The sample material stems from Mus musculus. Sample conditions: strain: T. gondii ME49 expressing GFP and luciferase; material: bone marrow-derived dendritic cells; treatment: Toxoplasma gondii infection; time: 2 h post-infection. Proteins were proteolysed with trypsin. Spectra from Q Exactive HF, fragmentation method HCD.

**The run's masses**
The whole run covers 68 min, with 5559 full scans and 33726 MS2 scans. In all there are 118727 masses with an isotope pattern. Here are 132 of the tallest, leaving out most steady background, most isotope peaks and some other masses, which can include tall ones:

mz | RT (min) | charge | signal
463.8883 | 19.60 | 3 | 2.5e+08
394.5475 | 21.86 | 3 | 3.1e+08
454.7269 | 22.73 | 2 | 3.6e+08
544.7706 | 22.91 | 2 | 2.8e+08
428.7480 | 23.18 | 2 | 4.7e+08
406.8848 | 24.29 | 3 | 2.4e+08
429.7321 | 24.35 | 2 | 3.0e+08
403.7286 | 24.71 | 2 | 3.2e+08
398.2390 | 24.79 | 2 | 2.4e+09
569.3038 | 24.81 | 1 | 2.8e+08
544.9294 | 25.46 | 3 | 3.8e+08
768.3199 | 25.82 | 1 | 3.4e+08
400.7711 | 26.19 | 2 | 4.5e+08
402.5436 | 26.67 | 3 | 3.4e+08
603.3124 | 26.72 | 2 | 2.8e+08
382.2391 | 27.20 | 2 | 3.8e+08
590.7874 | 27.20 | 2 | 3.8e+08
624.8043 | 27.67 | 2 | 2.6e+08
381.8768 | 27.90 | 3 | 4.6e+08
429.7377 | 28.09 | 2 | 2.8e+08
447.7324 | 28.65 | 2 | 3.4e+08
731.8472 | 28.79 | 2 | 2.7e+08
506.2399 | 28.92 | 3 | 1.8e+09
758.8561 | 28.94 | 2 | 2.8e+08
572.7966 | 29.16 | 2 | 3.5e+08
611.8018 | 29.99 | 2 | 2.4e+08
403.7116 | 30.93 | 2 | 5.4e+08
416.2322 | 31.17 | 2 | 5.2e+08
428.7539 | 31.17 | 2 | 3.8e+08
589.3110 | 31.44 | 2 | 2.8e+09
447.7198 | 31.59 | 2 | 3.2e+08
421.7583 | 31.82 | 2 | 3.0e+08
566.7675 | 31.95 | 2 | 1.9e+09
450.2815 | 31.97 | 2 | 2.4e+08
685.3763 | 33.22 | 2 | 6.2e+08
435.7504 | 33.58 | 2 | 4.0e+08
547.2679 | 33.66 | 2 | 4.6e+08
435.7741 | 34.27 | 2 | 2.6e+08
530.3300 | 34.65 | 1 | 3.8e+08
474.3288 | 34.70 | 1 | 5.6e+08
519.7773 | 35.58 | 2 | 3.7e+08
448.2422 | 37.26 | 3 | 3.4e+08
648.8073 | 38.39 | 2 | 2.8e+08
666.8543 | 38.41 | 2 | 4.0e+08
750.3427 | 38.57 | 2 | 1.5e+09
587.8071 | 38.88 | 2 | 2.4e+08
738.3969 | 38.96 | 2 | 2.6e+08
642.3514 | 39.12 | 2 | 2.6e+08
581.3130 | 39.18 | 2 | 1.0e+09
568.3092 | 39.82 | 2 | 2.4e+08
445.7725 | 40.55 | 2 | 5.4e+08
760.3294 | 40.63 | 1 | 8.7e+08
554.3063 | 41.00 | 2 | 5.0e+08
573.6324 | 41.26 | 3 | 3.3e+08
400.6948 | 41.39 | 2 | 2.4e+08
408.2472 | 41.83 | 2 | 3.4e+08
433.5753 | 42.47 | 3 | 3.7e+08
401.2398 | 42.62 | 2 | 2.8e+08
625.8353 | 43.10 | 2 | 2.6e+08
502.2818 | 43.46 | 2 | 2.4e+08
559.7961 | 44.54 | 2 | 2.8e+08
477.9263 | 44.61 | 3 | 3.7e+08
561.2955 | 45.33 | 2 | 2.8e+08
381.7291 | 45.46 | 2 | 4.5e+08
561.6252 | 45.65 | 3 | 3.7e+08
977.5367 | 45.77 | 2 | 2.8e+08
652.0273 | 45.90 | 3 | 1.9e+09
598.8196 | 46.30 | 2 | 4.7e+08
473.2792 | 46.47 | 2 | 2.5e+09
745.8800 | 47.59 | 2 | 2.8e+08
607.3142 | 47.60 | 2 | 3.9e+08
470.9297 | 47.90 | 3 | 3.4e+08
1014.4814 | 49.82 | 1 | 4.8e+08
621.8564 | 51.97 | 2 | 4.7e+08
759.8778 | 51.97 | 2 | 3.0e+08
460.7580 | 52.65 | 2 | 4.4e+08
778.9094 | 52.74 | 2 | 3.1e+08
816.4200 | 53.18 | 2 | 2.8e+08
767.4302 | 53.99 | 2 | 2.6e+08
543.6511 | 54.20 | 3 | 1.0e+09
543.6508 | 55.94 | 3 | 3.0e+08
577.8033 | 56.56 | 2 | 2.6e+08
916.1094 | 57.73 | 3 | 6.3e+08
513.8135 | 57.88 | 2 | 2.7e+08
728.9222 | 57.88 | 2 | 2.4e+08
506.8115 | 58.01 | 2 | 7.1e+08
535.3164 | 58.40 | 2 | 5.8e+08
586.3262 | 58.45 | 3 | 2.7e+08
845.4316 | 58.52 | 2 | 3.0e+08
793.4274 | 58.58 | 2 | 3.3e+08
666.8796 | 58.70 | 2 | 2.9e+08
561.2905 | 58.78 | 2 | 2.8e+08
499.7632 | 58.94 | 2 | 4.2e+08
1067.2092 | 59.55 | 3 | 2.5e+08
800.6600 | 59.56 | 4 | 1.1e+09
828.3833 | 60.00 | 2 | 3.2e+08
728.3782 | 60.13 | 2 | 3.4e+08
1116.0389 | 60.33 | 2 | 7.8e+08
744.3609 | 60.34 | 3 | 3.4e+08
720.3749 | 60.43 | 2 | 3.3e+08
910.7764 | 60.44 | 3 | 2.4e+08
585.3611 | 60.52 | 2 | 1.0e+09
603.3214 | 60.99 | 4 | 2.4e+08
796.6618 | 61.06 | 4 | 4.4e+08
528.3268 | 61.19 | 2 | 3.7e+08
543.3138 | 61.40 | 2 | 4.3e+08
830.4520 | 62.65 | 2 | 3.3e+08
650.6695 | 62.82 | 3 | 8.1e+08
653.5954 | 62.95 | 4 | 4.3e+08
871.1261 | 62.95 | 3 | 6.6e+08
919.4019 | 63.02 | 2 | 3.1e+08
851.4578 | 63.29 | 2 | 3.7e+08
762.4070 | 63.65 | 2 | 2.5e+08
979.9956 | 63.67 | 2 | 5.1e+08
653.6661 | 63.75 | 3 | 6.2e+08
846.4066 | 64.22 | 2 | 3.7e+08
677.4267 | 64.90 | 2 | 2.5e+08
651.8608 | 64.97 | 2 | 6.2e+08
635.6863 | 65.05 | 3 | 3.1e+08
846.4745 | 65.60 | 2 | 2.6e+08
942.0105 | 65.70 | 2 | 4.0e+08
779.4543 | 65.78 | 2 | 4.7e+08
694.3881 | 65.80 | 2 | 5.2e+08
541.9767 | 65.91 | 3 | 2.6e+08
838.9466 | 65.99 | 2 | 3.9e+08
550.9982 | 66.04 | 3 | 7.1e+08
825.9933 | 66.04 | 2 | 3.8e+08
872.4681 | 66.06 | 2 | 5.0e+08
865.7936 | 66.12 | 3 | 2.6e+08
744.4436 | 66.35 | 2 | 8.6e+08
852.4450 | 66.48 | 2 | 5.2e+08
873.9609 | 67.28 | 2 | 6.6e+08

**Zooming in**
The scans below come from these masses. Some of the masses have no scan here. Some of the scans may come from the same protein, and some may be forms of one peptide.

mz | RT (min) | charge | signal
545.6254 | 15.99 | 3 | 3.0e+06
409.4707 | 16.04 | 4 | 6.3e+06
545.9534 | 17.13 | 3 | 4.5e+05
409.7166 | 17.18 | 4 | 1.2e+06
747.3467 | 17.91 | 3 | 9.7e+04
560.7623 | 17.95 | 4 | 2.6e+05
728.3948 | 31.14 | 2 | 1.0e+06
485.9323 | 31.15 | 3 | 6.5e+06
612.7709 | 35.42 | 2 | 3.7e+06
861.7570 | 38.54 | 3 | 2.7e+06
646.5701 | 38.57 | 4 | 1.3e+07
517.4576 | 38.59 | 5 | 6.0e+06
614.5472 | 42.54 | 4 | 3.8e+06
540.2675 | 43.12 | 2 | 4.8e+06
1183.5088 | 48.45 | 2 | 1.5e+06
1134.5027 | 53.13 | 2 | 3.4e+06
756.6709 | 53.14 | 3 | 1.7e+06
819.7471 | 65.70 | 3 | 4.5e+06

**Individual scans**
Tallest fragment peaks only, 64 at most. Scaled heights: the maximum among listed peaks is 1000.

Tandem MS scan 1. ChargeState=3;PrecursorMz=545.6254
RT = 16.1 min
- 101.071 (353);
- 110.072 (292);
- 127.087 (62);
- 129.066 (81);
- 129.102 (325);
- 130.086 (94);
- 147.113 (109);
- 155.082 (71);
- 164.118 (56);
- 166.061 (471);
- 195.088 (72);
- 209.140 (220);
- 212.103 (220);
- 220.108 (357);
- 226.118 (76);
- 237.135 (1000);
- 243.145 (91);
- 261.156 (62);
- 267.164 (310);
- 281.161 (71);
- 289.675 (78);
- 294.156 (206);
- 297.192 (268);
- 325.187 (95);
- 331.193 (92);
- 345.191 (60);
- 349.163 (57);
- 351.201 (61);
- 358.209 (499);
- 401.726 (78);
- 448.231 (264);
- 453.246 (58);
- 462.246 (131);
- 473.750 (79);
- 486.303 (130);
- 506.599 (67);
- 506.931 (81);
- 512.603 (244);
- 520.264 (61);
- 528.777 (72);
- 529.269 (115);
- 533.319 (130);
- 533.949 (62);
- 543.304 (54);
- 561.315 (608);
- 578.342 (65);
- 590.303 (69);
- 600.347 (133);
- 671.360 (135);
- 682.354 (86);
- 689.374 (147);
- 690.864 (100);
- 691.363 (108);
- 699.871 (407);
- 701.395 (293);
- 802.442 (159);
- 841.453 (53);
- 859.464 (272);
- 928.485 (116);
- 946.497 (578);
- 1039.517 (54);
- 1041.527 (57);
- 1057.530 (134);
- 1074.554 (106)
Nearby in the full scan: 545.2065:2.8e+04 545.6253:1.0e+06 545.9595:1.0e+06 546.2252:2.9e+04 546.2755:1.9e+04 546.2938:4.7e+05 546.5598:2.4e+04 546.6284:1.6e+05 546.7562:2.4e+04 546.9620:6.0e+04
Possible peptides:
1. VHGPGIQSGTTNKPNK (secure, 99%)
Protein: Filamin-A (Flna, Q8BTM8)
Ion assignments: 101.07: Q immonium, 110.07: H immonium, 127.09: internal-GP-CO, 129.10: y(1)-H2O, 130.09: y(1)-NH3, 147.11: y(1), 155.08: internal-GP, 195.09: internal-HG, 209.14: a(2), 212.10: internal-PN, 237.14: b(2), 243.15: y(2)-H2O, 261.16: y(2), 281.16: b(6)++, 294.16: b(3), 325.19: internal-GPGI, 345.19: b(7)++, 349.16: internal-HGPG, 351.20: y(6)++, 358.21: y(3), 401.73: y(7)++, 448.23: b(5), 473.75: y(9)++, 486.30: y(4), 512.60: y(15)+++, 528.78: y(10)-H2O++, 529.27: y(10)-NH3++, 533.32: a(6), 543.30: b(6)-H2O, 561.32: b(6), 600.35: y(5), 671.36: y(13)++, 689.37: b(7), 690.86: y(14)-H2O++, 691.36: y(14)-NH3++, 699.87: y(14)++, 701.40: y(6), 802.44: y(7), 841.45: y(8)-H2O, 859.46: y(8), 928.49: y(9)-H2O, 946.50: y(9), 1057.53: y(10)-NH3, 1074.55: y(10)

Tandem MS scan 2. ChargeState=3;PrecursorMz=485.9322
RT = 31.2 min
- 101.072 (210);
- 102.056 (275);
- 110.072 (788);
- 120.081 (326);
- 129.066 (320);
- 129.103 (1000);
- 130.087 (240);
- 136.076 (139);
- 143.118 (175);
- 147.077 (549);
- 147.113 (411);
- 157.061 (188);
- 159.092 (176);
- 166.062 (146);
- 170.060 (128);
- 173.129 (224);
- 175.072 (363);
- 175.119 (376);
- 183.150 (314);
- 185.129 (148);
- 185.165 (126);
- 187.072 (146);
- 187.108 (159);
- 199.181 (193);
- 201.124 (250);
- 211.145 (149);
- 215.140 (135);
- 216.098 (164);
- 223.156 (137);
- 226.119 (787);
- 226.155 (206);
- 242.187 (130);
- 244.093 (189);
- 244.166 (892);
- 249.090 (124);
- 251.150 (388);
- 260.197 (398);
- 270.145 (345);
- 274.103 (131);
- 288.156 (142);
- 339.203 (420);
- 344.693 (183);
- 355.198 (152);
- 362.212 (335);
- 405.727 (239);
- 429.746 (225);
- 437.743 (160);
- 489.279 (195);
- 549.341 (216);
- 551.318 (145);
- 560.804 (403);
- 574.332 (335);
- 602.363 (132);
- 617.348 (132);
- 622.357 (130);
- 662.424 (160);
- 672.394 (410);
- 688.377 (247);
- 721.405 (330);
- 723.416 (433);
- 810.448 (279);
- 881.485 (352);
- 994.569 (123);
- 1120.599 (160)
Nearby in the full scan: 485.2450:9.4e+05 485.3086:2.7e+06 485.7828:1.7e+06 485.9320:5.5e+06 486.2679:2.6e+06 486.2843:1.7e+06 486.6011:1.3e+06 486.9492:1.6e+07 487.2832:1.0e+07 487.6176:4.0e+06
Possible peptides:
1. SSSSLLASPSHIAAK (probable, 90%)
Protein: Extended synaptotagmin-2 (Esyt2, Q3TZZ7)
Ion assignments: 110.07: H immonium, 129.10: y(1)-H2O, 130.09: y(1)-NH3, 147.08: a(2), 147.11: y(1), 157.06: b(2)-H2O, 175.07: b(2), 201.12: y(2)-NH3, 244.09: b(3)-H2O, 270.15: internal-SSL-H2O, 288.16: internal-SSL, 362.21: y(7)++, 405.73: y(8)++, 489.28: y(10)-NH3++, 723.42: y(7), 810.45: y(8), 881.49: y(9), 994.57: y(10)

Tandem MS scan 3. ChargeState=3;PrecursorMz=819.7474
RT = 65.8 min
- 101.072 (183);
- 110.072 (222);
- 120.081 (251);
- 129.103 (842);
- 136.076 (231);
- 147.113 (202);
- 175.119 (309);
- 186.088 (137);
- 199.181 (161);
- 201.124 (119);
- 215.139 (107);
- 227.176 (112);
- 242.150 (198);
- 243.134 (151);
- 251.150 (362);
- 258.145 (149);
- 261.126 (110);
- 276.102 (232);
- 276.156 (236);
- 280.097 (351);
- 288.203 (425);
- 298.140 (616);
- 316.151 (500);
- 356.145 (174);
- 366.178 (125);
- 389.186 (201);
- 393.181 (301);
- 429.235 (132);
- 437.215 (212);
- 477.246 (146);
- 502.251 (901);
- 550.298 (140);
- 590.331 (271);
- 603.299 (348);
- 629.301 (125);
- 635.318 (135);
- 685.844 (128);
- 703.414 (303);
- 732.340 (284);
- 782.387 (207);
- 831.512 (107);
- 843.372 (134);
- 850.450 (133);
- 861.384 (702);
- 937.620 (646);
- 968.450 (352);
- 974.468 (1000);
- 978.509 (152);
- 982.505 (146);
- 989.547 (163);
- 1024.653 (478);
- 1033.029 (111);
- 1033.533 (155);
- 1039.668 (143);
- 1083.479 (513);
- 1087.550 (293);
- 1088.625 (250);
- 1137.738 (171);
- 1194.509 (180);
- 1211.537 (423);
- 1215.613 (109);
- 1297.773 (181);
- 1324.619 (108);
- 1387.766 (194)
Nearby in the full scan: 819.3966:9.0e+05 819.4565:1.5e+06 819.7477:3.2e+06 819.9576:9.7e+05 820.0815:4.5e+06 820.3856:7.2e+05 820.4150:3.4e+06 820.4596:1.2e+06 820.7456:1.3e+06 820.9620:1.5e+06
Possible peptides:
1. IC[Trioxidation]KPLHELIM[Oxidation]QLLEETPEEK (probable, 85%)
Protein: Platelet-activating factor acetylhydrolase IB subunit alpha2 (Pafah1b2, Q61206)
Ion assignments: 101.07: Q immonium, 110.07: H immonium, 129.10: y(1)-H2O, 147.11: y(1), 258.15: y(2)-H2O, 276.16: y(2), 356.15: internal-PEE, 389.19: internal-IM[Oxidation]Q, 393.18: b(3), 477.25: internal-PLHE, 502.25: y(4), 590.33: internal-PLHEL, 603.30: y(5), 685.84: b(11)++, 703.41: internal-PLHELI, 732.34: y(6), 843.37: y(7)-H2O, 861.38: y(7), 974.47: y(8), 982.51: b(8), 1033.03: y(17)++, 1033.53: y(17)++ isotope, 1087.55: y(9), 1215.61: y(10)

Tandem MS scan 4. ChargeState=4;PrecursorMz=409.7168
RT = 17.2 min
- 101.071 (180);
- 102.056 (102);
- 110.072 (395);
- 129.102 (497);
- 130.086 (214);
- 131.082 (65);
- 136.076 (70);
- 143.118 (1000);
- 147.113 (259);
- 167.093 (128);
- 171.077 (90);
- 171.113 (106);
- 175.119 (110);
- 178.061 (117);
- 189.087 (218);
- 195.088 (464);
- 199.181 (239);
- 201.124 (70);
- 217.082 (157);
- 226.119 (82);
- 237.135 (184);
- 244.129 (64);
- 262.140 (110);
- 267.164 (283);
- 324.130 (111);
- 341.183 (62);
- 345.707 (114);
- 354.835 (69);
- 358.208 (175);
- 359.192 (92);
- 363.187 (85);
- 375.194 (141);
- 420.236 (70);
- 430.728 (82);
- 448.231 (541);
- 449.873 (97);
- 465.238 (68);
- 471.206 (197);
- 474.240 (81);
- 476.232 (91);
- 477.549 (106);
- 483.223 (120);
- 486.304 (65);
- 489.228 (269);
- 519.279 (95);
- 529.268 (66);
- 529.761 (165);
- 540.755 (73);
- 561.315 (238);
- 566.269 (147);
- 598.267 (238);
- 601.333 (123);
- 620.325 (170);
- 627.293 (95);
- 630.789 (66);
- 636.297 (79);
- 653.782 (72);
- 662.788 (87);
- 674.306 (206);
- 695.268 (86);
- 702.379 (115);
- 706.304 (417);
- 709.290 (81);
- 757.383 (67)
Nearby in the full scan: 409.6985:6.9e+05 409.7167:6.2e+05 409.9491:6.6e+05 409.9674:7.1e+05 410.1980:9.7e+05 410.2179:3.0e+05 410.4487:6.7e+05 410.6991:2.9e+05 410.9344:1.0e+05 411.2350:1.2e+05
Relative to scan 1, this peptide measures about 0.98 Da heavier. The peaks in common include that scan's b(2), b(5), b(6), y(1), y(3) and y(4). Shifted by that mass, divided by the ion's charge: that scan's y(5) to 601.33, y(6) to 702.38, y(9)++ to 474.24.
Possible peptides:
1. VHGPGIQSGTTN[Deamidated]KPNK (probable, 90%)
2. VHGPGIQSGTTNKPN[Deamidated]K (outside chance, 10%)
These differ only in where the modification sits.
Protein: Filamin-A (Flna, Q8BTM8)
Ion assignments (first sequence): 101.07: Q immonium, 110.07: H immonium, 129.10: y(1)-H2O, 130.09: y(1)-NH3, 131.08: y(2)++, 147.11: y(1), 237.14: b(2), 244.13: y(2)-NH3, 341.18: y(3)-NH3, 358.21: y(3), 420.24: a(5), 430.73: y(8)++, 448.23: b(5), 465.24: y(9)-H2O++, 474.24: y(9)++, 486.30: y(4), 529.27: y(10)-H2O++, 529.76: y(10)-NH3++, 561.32: b(6), 601.33: y(5), 702.38: y(6)

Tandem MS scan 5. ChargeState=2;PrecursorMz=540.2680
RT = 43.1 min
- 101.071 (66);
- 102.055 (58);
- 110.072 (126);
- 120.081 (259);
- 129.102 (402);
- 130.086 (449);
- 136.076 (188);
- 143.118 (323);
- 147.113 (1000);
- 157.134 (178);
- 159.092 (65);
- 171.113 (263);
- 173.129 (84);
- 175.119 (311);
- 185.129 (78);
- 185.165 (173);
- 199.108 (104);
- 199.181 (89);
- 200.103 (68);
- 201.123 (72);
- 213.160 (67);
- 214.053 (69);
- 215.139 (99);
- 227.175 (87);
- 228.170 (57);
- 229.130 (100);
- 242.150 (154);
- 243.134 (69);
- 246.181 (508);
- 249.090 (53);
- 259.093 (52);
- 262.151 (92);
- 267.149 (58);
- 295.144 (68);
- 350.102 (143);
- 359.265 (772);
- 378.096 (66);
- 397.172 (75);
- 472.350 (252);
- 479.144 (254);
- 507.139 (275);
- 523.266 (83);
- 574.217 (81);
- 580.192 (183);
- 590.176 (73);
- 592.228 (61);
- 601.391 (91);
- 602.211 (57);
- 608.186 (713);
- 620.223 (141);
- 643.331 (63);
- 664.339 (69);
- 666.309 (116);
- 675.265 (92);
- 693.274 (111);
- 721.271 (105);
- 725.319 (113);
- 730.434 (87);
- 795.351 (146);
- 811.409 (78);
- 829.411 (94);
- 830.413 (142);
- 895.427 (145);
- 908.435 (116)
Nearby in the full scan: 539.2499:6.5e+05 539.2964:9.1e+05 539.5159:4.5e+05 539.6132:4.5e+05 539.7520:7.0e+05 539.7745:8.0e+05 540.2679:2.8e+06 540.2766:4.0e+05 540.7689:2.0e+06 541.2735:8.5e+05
Possible peptides:
1. TPC[Trioxidation]EEILVK (probable, 85%)
Protein: Filamin-A (Flna, Q8BTM8)
Ion assignments: 102.06: E immonium, 129.10: y(1)-H2O, 130.09: y(1)-NH3, 147.11: y(1), 171.11: a(2), 185.17: internal-LV-CO, 199.11: b(2), 199.18: internal-IL-CO, 213.16: internal-LV, 215.14: internal-EI-CO, 227.18: internal-IL, 228.17: y(2)-H2O, 243.13: internal-EI, 246.18: y(2), 259.09: internal-EE, 350.10: b(3), 359.27: y(3), 378.10: internal-PC[Trioxidation]E, 472.35: y(4), 479.14: b(4), 507.14: internal-PC[Trioxidation]EE, 580.19: a(5), 590.18: b(5)-H2O, 601.39: y(5), 608.19: b(5), 620.22: internal-PC[Trioxidation]EEI, 693.27: a(6), 721.27: b(6), 730.43: y(6)

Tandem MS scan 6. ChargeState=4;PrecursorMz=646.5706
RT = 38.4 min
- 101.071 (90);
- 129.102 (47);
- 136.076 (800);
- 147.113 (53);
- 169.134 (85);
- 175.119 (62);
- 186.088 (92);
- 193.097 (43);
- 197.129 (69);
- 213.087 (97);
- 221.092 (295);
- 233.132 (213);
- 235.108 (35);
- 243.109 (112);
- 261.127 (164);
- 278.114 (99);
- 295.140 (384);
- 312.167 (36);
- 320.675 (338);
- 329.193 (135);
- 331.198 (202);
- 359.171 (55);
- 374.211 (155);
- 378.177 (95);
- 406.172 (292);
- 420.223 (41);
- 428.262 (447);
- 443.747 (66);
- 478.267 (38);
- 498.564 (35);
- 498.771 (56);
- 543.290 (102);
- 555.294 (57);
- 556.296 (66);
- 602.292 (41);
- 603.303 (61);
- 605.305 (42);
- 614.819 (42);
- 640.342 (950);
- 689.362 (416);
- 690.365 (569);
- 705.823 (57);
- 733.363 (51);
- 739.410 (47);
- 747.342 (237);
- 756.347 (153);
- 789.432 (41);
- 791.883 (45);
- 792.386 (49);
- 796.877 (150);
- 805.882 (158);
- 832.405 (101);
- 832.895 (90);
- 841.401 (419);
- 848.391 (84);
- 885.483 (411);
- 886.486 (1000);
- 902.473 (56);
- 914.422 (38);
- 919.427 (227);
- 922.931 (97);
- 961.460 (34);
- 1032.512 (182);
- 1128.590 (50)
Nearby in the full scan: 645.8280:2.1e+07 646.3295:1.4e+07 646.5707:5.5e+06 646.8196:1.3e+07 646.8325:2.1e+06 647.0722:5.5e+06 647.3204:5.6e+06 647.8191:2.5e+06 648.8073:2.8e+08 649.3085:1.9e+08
Possible peptides:
1. KTHIQDNHDGTYTVAYVPDVPGR (probable, 90%)
Protein: Filamin-A (Flna, Q8BTM8)
Ion assignments: 101.07: Q immonium, 136.08: Y immonium, 169.13: internal-VP-CO, 175.12: y(1), 197.13: internal-VP, 213.09: internal-PD, 235.11: internal-AY, 312.17: y(3)-NH3, 320.68: y(6)++, 329.19: y(3), 428.26: y(4), 543.29: y(5), 640.34: y(6), 705.82: b(12)++, 739.41: y(7), 747.34: b(13)-H2O++, 756.35: b(13)++, 796.88: b(14)-H2O++, 805.88: b(14)++, 832.90: b(15)-NH3++, 841.40: b(15)++, 902.47: y(8), 914.42: b(16)-NH3++, 922.93: b(16)++
Likely interfering peptide: YGGQPVPNFPSK, 2+, precursor 645.83. Ions: 147.11: y(1), 221.09: b(2), 278.11: b(3), 331.20: y(3), 406.17: b(4), 478.27: y(4), 602.29: b(6), 689.36: y(6), 885.48: y(8)

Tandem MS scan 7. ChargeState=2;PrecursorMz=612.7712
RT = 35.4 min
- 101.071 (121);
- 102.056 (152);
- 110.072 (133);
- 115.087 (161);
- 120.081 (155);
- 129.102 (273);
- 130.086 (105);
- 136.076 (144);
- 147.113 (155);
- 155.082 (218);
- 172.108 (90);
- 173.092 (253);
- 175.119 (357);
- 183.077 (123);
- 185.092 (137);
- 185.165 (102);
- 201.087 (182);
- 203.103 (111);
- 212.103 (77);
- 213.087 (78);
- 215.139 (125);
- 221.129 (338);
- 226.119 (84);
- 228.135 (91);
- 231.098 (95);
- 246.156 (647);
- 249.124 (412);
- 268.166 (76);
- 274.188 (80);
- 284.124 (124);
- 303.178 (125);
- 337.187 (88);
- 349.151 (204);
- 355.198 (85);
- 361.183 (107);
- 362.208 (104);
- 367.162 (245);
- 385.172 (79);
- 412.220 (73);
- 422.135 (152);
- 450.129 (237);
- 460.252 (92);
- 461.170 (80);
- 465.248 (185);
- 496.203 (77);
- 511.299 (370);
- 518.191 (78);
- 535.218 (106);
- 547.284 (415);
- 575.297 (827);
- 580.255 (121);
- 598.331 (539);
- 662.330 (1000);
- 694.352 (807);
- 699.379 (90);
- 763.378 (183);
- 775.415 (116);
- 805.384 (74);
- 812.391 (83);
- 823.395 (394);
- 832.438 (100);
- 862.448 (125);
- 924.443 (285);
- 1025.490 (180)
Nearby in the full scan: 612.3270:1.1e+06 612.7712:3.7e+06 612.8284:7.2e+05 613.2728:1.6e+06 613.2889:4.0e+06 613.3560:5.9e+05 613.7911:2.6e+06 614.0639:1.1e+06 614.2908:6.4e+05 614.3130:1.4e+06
Possible peptides:
1. C[Trioxidation]SGPGLSP[Oxidation]GMVR (favoured, 65%)
2. C[Trioxidation]SGPGLSPGM[Oxidation]VR (outside chance, 25%)
These differ only in where the modification sits.
Protein: Filamin-A (Flna, Q8BTM8)
Ion assignments (first sequence): 175.12: y(1), 212.10: internal-GPG, 268.17: internal-PGL, 274.19: y(2), 355.20: internal-PGLS, 422.14: a(5), 450.13: b(5), 465.25: y(9)++, 575.30: y(5), 662.33: y(6), 775.42: y(7), 832.44: y(8)

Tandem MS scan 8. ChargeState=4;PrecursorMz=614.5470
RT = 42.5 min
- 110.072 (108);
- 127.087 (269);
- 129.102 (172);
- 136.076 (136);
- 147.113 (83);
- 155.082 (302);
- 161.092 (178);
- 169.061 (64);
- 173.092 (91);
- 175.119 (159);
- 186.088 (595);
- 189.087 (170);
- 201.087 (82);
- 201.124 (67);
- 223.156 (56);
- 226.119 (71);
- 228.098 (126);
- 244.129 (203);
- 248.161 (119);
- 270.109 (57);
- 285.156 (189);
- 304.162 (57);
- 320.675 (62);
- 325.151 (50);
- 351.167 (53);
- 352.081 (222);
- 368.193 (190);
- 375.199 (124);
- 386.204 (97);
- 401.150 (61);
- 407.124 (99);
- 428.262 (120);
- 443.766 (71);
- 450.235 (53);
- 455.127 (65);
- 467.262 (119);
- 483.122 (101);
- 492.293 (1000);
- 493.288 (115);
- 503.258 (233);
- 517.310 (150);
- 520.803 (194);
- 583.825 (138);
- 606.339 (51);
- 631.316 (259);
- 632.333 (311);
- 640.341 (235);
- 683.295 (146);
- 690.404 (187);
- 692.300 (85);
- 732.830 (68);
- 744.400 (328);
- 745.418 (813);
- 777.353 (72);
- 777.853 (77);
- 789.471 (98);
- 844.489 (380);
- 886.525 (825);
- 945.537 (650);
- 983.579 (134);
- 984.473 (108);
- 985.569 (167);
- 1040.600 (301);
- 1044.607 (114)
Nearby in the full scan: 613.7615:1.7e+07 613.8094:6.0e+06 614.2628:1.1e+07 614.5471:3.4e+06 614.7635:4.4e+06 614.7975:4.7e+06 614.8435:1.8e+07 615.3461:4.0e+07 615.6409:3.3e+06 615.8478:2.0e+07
Compared with scan 6, this peptide measures about 128.09 Da lighter. The peaks in common include that scan's y(1), y(4), y(6) and y(6)++. Moved by the same mass, divided by the ion's charge: that scan's b(13)++ to 692.30 (b(12)++ here), b(15)++ to 777.35 (b(14)++ here).
Possible peptides:
1. THIQDNHDGTYTVAYVPDVPGR (uncertain, 60%)
Protein: Filamin-A (Flna, Q8BTM8), if the peptide is right
Ion assignments: 110.07: H immonium, 136.08: Y immonium, 175.12: y(1), 320.68: y(6)++, 428.26: y(4), 640.34: y(6), 683.30: b(12)-H2O++, 692.30: b(12)++, 732.83: b(13)-H2O++, 777.35: b(14)++, 777.85: b(14)++ isotope
Likely interfering peptide: ANVTVLDTQIR, 2+, precursor 615.35. Ions: 186.09: b(2), 285.16: b(3), 386.20: b(4), 517.31: y(4), 632.33: y(5), 745.42: y(6), 844.49: y(7), 945.54: y(8), 1044.61: y(9)

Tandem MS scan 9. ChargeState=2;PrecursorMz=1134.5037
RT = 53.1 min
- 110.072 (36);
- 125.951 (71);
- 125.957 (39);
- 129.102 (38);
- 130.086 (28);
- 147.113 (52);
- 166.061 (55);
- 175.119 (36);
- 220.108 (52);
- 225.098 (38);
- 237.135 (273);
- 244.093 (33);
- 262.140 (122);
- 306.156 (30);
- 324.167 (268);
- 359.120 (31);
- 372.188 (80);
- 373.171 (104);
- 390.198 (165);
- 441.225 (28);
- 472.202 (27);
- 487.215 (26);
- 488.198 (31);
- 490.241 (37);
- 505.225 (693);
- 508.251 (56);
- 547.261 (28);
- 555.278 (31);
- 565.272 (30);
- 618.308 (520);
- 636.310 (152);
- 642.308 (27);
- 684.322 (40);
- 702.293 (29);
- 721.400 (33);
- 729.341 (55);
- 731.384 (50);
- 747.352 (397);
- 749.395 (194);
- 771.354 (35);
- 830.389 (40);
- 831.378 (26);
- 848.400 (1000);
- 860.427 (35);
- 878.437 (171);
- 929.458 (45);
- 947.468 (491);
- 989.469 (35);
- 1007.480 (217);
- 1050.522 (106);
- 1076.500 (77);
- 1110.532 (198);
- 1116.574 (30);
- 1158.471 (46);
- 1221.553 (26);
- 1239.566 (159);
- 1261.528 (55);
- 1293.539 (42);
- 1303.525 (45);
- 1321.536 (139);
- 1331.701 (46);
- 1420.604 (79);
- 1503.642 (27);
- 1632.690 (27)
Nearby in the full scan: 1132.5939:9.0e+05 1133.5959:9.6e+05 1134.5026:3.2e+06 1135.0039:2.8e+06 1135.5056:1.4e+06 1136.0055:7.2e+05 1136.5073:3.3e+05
Possible peptides:
1. VHSPSGALEEC[Trioxidation]YVTEIDQDK (probable, 90%)
Protein: Filamin-A (Flna, Q8BTM8)
Ion assignments: 110.07: H immonium, 129.10: y(1)-H2O, 130.09: y(1)-NH3, 147.11: y(1), 225.10: internal-HS, 237.14: b(2), 244.09: internal-DQ, 262.14: y(2), 306.16: b(3)-H2O, 324.17: b(3), 359.12: internal-DQD, 372.19: y(3)-H2O, 373.17: y(3)-NH3, 390.20: y(3), 472.20: internal-IDQD, 487.22: y(4)-H2O, 488.20: y(4)-NH3, 490.24: b(5)-H2O, 505.23: y(4), 508.25: b(5), 547.26: b(6)-H2O, 555.28: internal-PSGALE, 565.27: b(6), 618.31: y(5), 636.31: b(7), 721.40: a(8), 729.34: y(6)-H2O, 731.38: b(8)-H2O, 747.35: y(6), 749.40: b(8), 830.39: y(7)-H2O, 831.38: y(7)-NH3, 848.40: y(7), 860.43: b(9)-H2O, 878.44: b(9), 929.46: y(8)-H2O, 947.47: y(8), 989.47: b(10)-H2O, 1007.48: b(10), 1110.53: y(9), 1158.47: b(11), 1261.53: y(10), 1293.54: a(12), 1303.53: b(12)-H2O, 1321.54: b(12), 1420.60: b(13), 1503.64: b(14)-H2O, 1632.69: y(13)

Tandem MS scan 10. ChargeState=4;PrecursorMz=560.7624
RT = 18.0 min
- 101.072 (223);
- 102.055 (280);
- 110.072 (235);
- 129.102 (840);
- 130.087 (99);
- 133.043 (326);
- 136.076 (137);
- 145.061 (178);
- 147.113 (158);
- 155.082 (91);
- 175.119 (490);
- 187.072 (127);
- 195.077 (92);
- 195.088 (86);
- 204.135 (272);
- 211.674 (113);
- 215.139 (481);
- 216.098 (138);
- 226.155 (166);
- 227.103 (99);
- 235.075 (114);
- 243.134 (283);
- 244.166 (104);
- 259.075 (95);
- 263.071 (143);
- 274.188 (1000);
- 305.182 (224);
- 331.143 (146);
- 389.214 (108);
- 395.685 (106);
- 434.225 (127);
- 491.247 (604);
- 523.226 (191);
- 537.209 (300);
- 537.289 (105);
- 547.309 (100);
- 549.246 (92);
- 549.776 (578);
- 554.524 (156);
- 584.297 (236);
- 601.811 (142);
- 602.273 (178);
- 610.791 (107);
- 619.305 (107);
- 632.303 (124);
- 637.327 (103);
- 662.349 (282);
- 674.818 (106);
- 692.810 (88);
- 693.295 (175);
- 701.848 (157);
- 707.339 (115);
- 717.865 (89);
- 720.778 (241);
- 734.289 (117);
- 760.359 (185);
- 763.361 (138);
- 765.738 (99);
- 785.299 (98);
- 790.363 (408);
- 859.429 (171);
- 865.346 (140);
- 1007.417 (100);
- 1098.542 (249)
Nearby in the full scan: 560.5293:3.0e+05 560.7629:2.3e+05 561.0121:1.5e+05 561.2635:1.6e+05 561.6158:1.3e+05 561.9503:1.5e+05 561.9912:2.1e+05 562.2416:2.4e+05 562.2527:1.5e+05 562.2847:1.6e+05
Possible peptides:
1. AAEHNPM[Oxidation]KPEVAGEGSQGETGK (probable, 90%)
Protein: Speckle targeted PIP5K1A-regulated poly(A) polymerase (Tut1, Q8R3F9)
Ion assignments: 101.07: Q immonium, 102.06: E immonium, 110.07: H immonium, 129.10: y(1)-H2O, 130.09: y(1)-NH3, 147.11: y(1), 204.14: y(2), 305.18: y(3), 434.23: y(4), 491.25: y(5), 523.23: b(5), 602.27: b(6)-H2O, 610.79: b(11)++, 619.31: y(6), 674.82: b(13)++, 763.36: y(8)

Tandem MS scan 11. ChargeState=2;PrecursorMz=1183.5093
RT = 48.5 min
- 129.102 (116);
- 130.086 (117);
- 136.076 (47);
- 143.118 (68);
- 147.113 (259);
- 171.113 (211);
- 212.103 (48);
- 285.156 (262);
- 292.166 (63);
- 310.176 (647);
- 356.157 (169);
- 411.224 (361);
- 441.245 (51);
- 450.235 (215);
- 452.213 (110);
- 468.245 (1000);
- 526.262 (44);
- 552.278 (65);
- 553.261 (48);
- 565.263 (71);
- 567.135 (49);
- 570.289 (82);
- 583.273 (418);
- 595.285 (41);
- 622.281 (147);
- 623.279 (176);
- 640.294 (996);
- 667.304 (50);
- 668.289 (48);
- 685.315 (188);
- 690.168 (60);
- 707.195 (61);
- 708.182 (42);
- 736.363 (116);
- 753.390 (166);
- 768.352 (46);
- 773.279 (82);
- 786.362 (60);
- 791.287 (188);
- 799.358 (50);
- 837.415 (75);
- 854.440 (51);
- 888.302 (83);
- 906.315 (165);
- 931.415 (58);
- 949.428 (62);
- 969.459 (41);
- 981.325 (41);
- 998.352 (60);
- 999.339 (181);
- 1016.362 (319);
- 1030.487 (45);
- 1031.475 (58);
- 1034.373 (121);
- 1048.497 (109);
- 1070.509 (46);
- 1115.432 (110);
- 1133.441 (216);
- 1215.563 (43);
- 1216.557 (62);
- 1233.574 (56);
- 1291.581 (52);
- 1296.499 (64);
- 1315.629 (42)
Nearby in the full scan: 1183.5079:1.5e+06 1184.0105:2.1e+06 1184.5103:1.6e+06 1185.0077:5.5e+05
Possible peptides:
1. VANPSGNLTDTYVQDC[Trioxidation]GDGTYK (probable, 90%)
Protein: Filamin-A (Flna, Q8BTM8)
Ion assignments: 129.10: y(1)-H2O, 130.09: y(1)-NH3, 136.08: Y immonium, 143.12: a(2), 147.11: y(1), 171.11: b(2), 212.10: internal-NP, 285.16: b(3), 292.17: y(2)-H2O, 310.18: y(2), 356.16: internal-NPSG, 411.22: y(3), 450.24: y(4)-H2O, 452.21: b(5)-NH3, 468.25: y(4), 526.26: b(6), 565.26: y(5)-H2O, 570.29: internal-PSGNLT, 583.27: y(5), 622.28: y(6)-H2O, 623.28: b(7)-NH3, 736.36: b(8)-NH3, 753.39: b(8), 773.28: y(7)-H2O, 791.29: y(7), 837.42: b(9)-NH3, 854.44: b(9), 888.30: y(8)-H2O, 906.32: y(8), 969.46: b(10), 1016.36: y(9)-H2O, 1034.37: y(9), 1070.51: b(11), 1115.43: y(10)-H2O, 1133.44: y(10), 1215.56: b(12)-H2O, 1216.56: b(12)-NH3, 1233.57: b(12), 1296.50: y(11), 1315.63: b(13)-NH3

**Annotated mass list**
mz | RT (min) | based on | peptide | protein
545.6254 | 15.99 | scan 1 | VHGPGIQSGTTNKPNK | Flna
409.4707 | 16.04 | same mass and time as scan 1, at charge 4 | VHGPGIQSGTTNKPNK | Flna
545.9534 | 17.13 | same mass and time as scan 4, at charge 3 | VHGPGIQSGTTN[Deamidated]KPNK (site uncertain) | Flna
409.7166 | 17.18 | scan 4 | VHGPGIQSGTTN[Deamidated]KPNK (site uncertain) | Flna
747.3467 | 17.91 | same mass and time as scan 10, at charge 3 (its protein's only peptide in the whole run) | AAEHNPM[Oxidation]KPEVAGEGSQGETGK | Tut1 (rests on one peptide)
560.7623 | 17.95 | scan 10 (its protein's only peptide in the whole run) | AAEHNPM[Oxidation]KPEVAGEGSQGETGK | Tut1 (rests on one peptide)
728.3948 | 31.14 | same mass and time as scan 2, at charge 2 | SSSSLLASPSHIAAK | Esyt2
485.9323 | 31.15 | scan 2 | SSSSLLASPSHIAAK | Esyt2
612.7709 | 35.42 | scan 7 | C[Trioxidation]SGPGLSP[Oxidation]GMVR (site uncertain) | Flna
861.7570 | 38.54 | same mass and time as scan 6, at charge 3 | KTHIQDNHDGTYTVAYVPDVPGR | Flna
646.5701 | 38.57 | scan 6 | KTHIQDNHDGTYTVAYVPDVPGR | Flna
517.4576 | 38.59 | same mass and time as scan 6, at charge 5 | KTHIQDNHDGTYTVAYVPDVPGR | Flna
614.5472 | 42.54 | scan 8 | THIQDNHDGTYTVAYVPDVPGR (uncertain) | Flna, if the peptide is right
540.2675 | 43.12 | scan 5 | TPC[Trioxidation]EEILVK | Flna
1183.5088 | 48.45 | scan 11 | VANPSGNLTDTYVQDC[Trioxidation]GDGTYK | Flna
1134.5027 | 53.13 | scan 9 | VHSPSGALEEC[Trioxidation]YVTEIDQDK | Flna
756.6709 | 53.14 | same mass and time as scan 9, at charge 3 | VHSPSGALEEC[Trioxidation]YVTEIDQDK | Flna
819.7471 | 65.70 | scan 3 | IC[Trioxidation]KPLHELIM[Oxidation]QLLEETPEEK | Pafah1b2

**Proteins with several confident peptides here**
- Scans 1, 4, 5, 6, 7, 9 and 11: 6 peptides of Filamin-A (Flna, Q8BTM8). These scans cover residues 1297-1318, 1360-1375, 1453-1464, 1593-1615, 2368-2387 and 2599-2607 of its 2647 residues. Scan 8 may belong here too.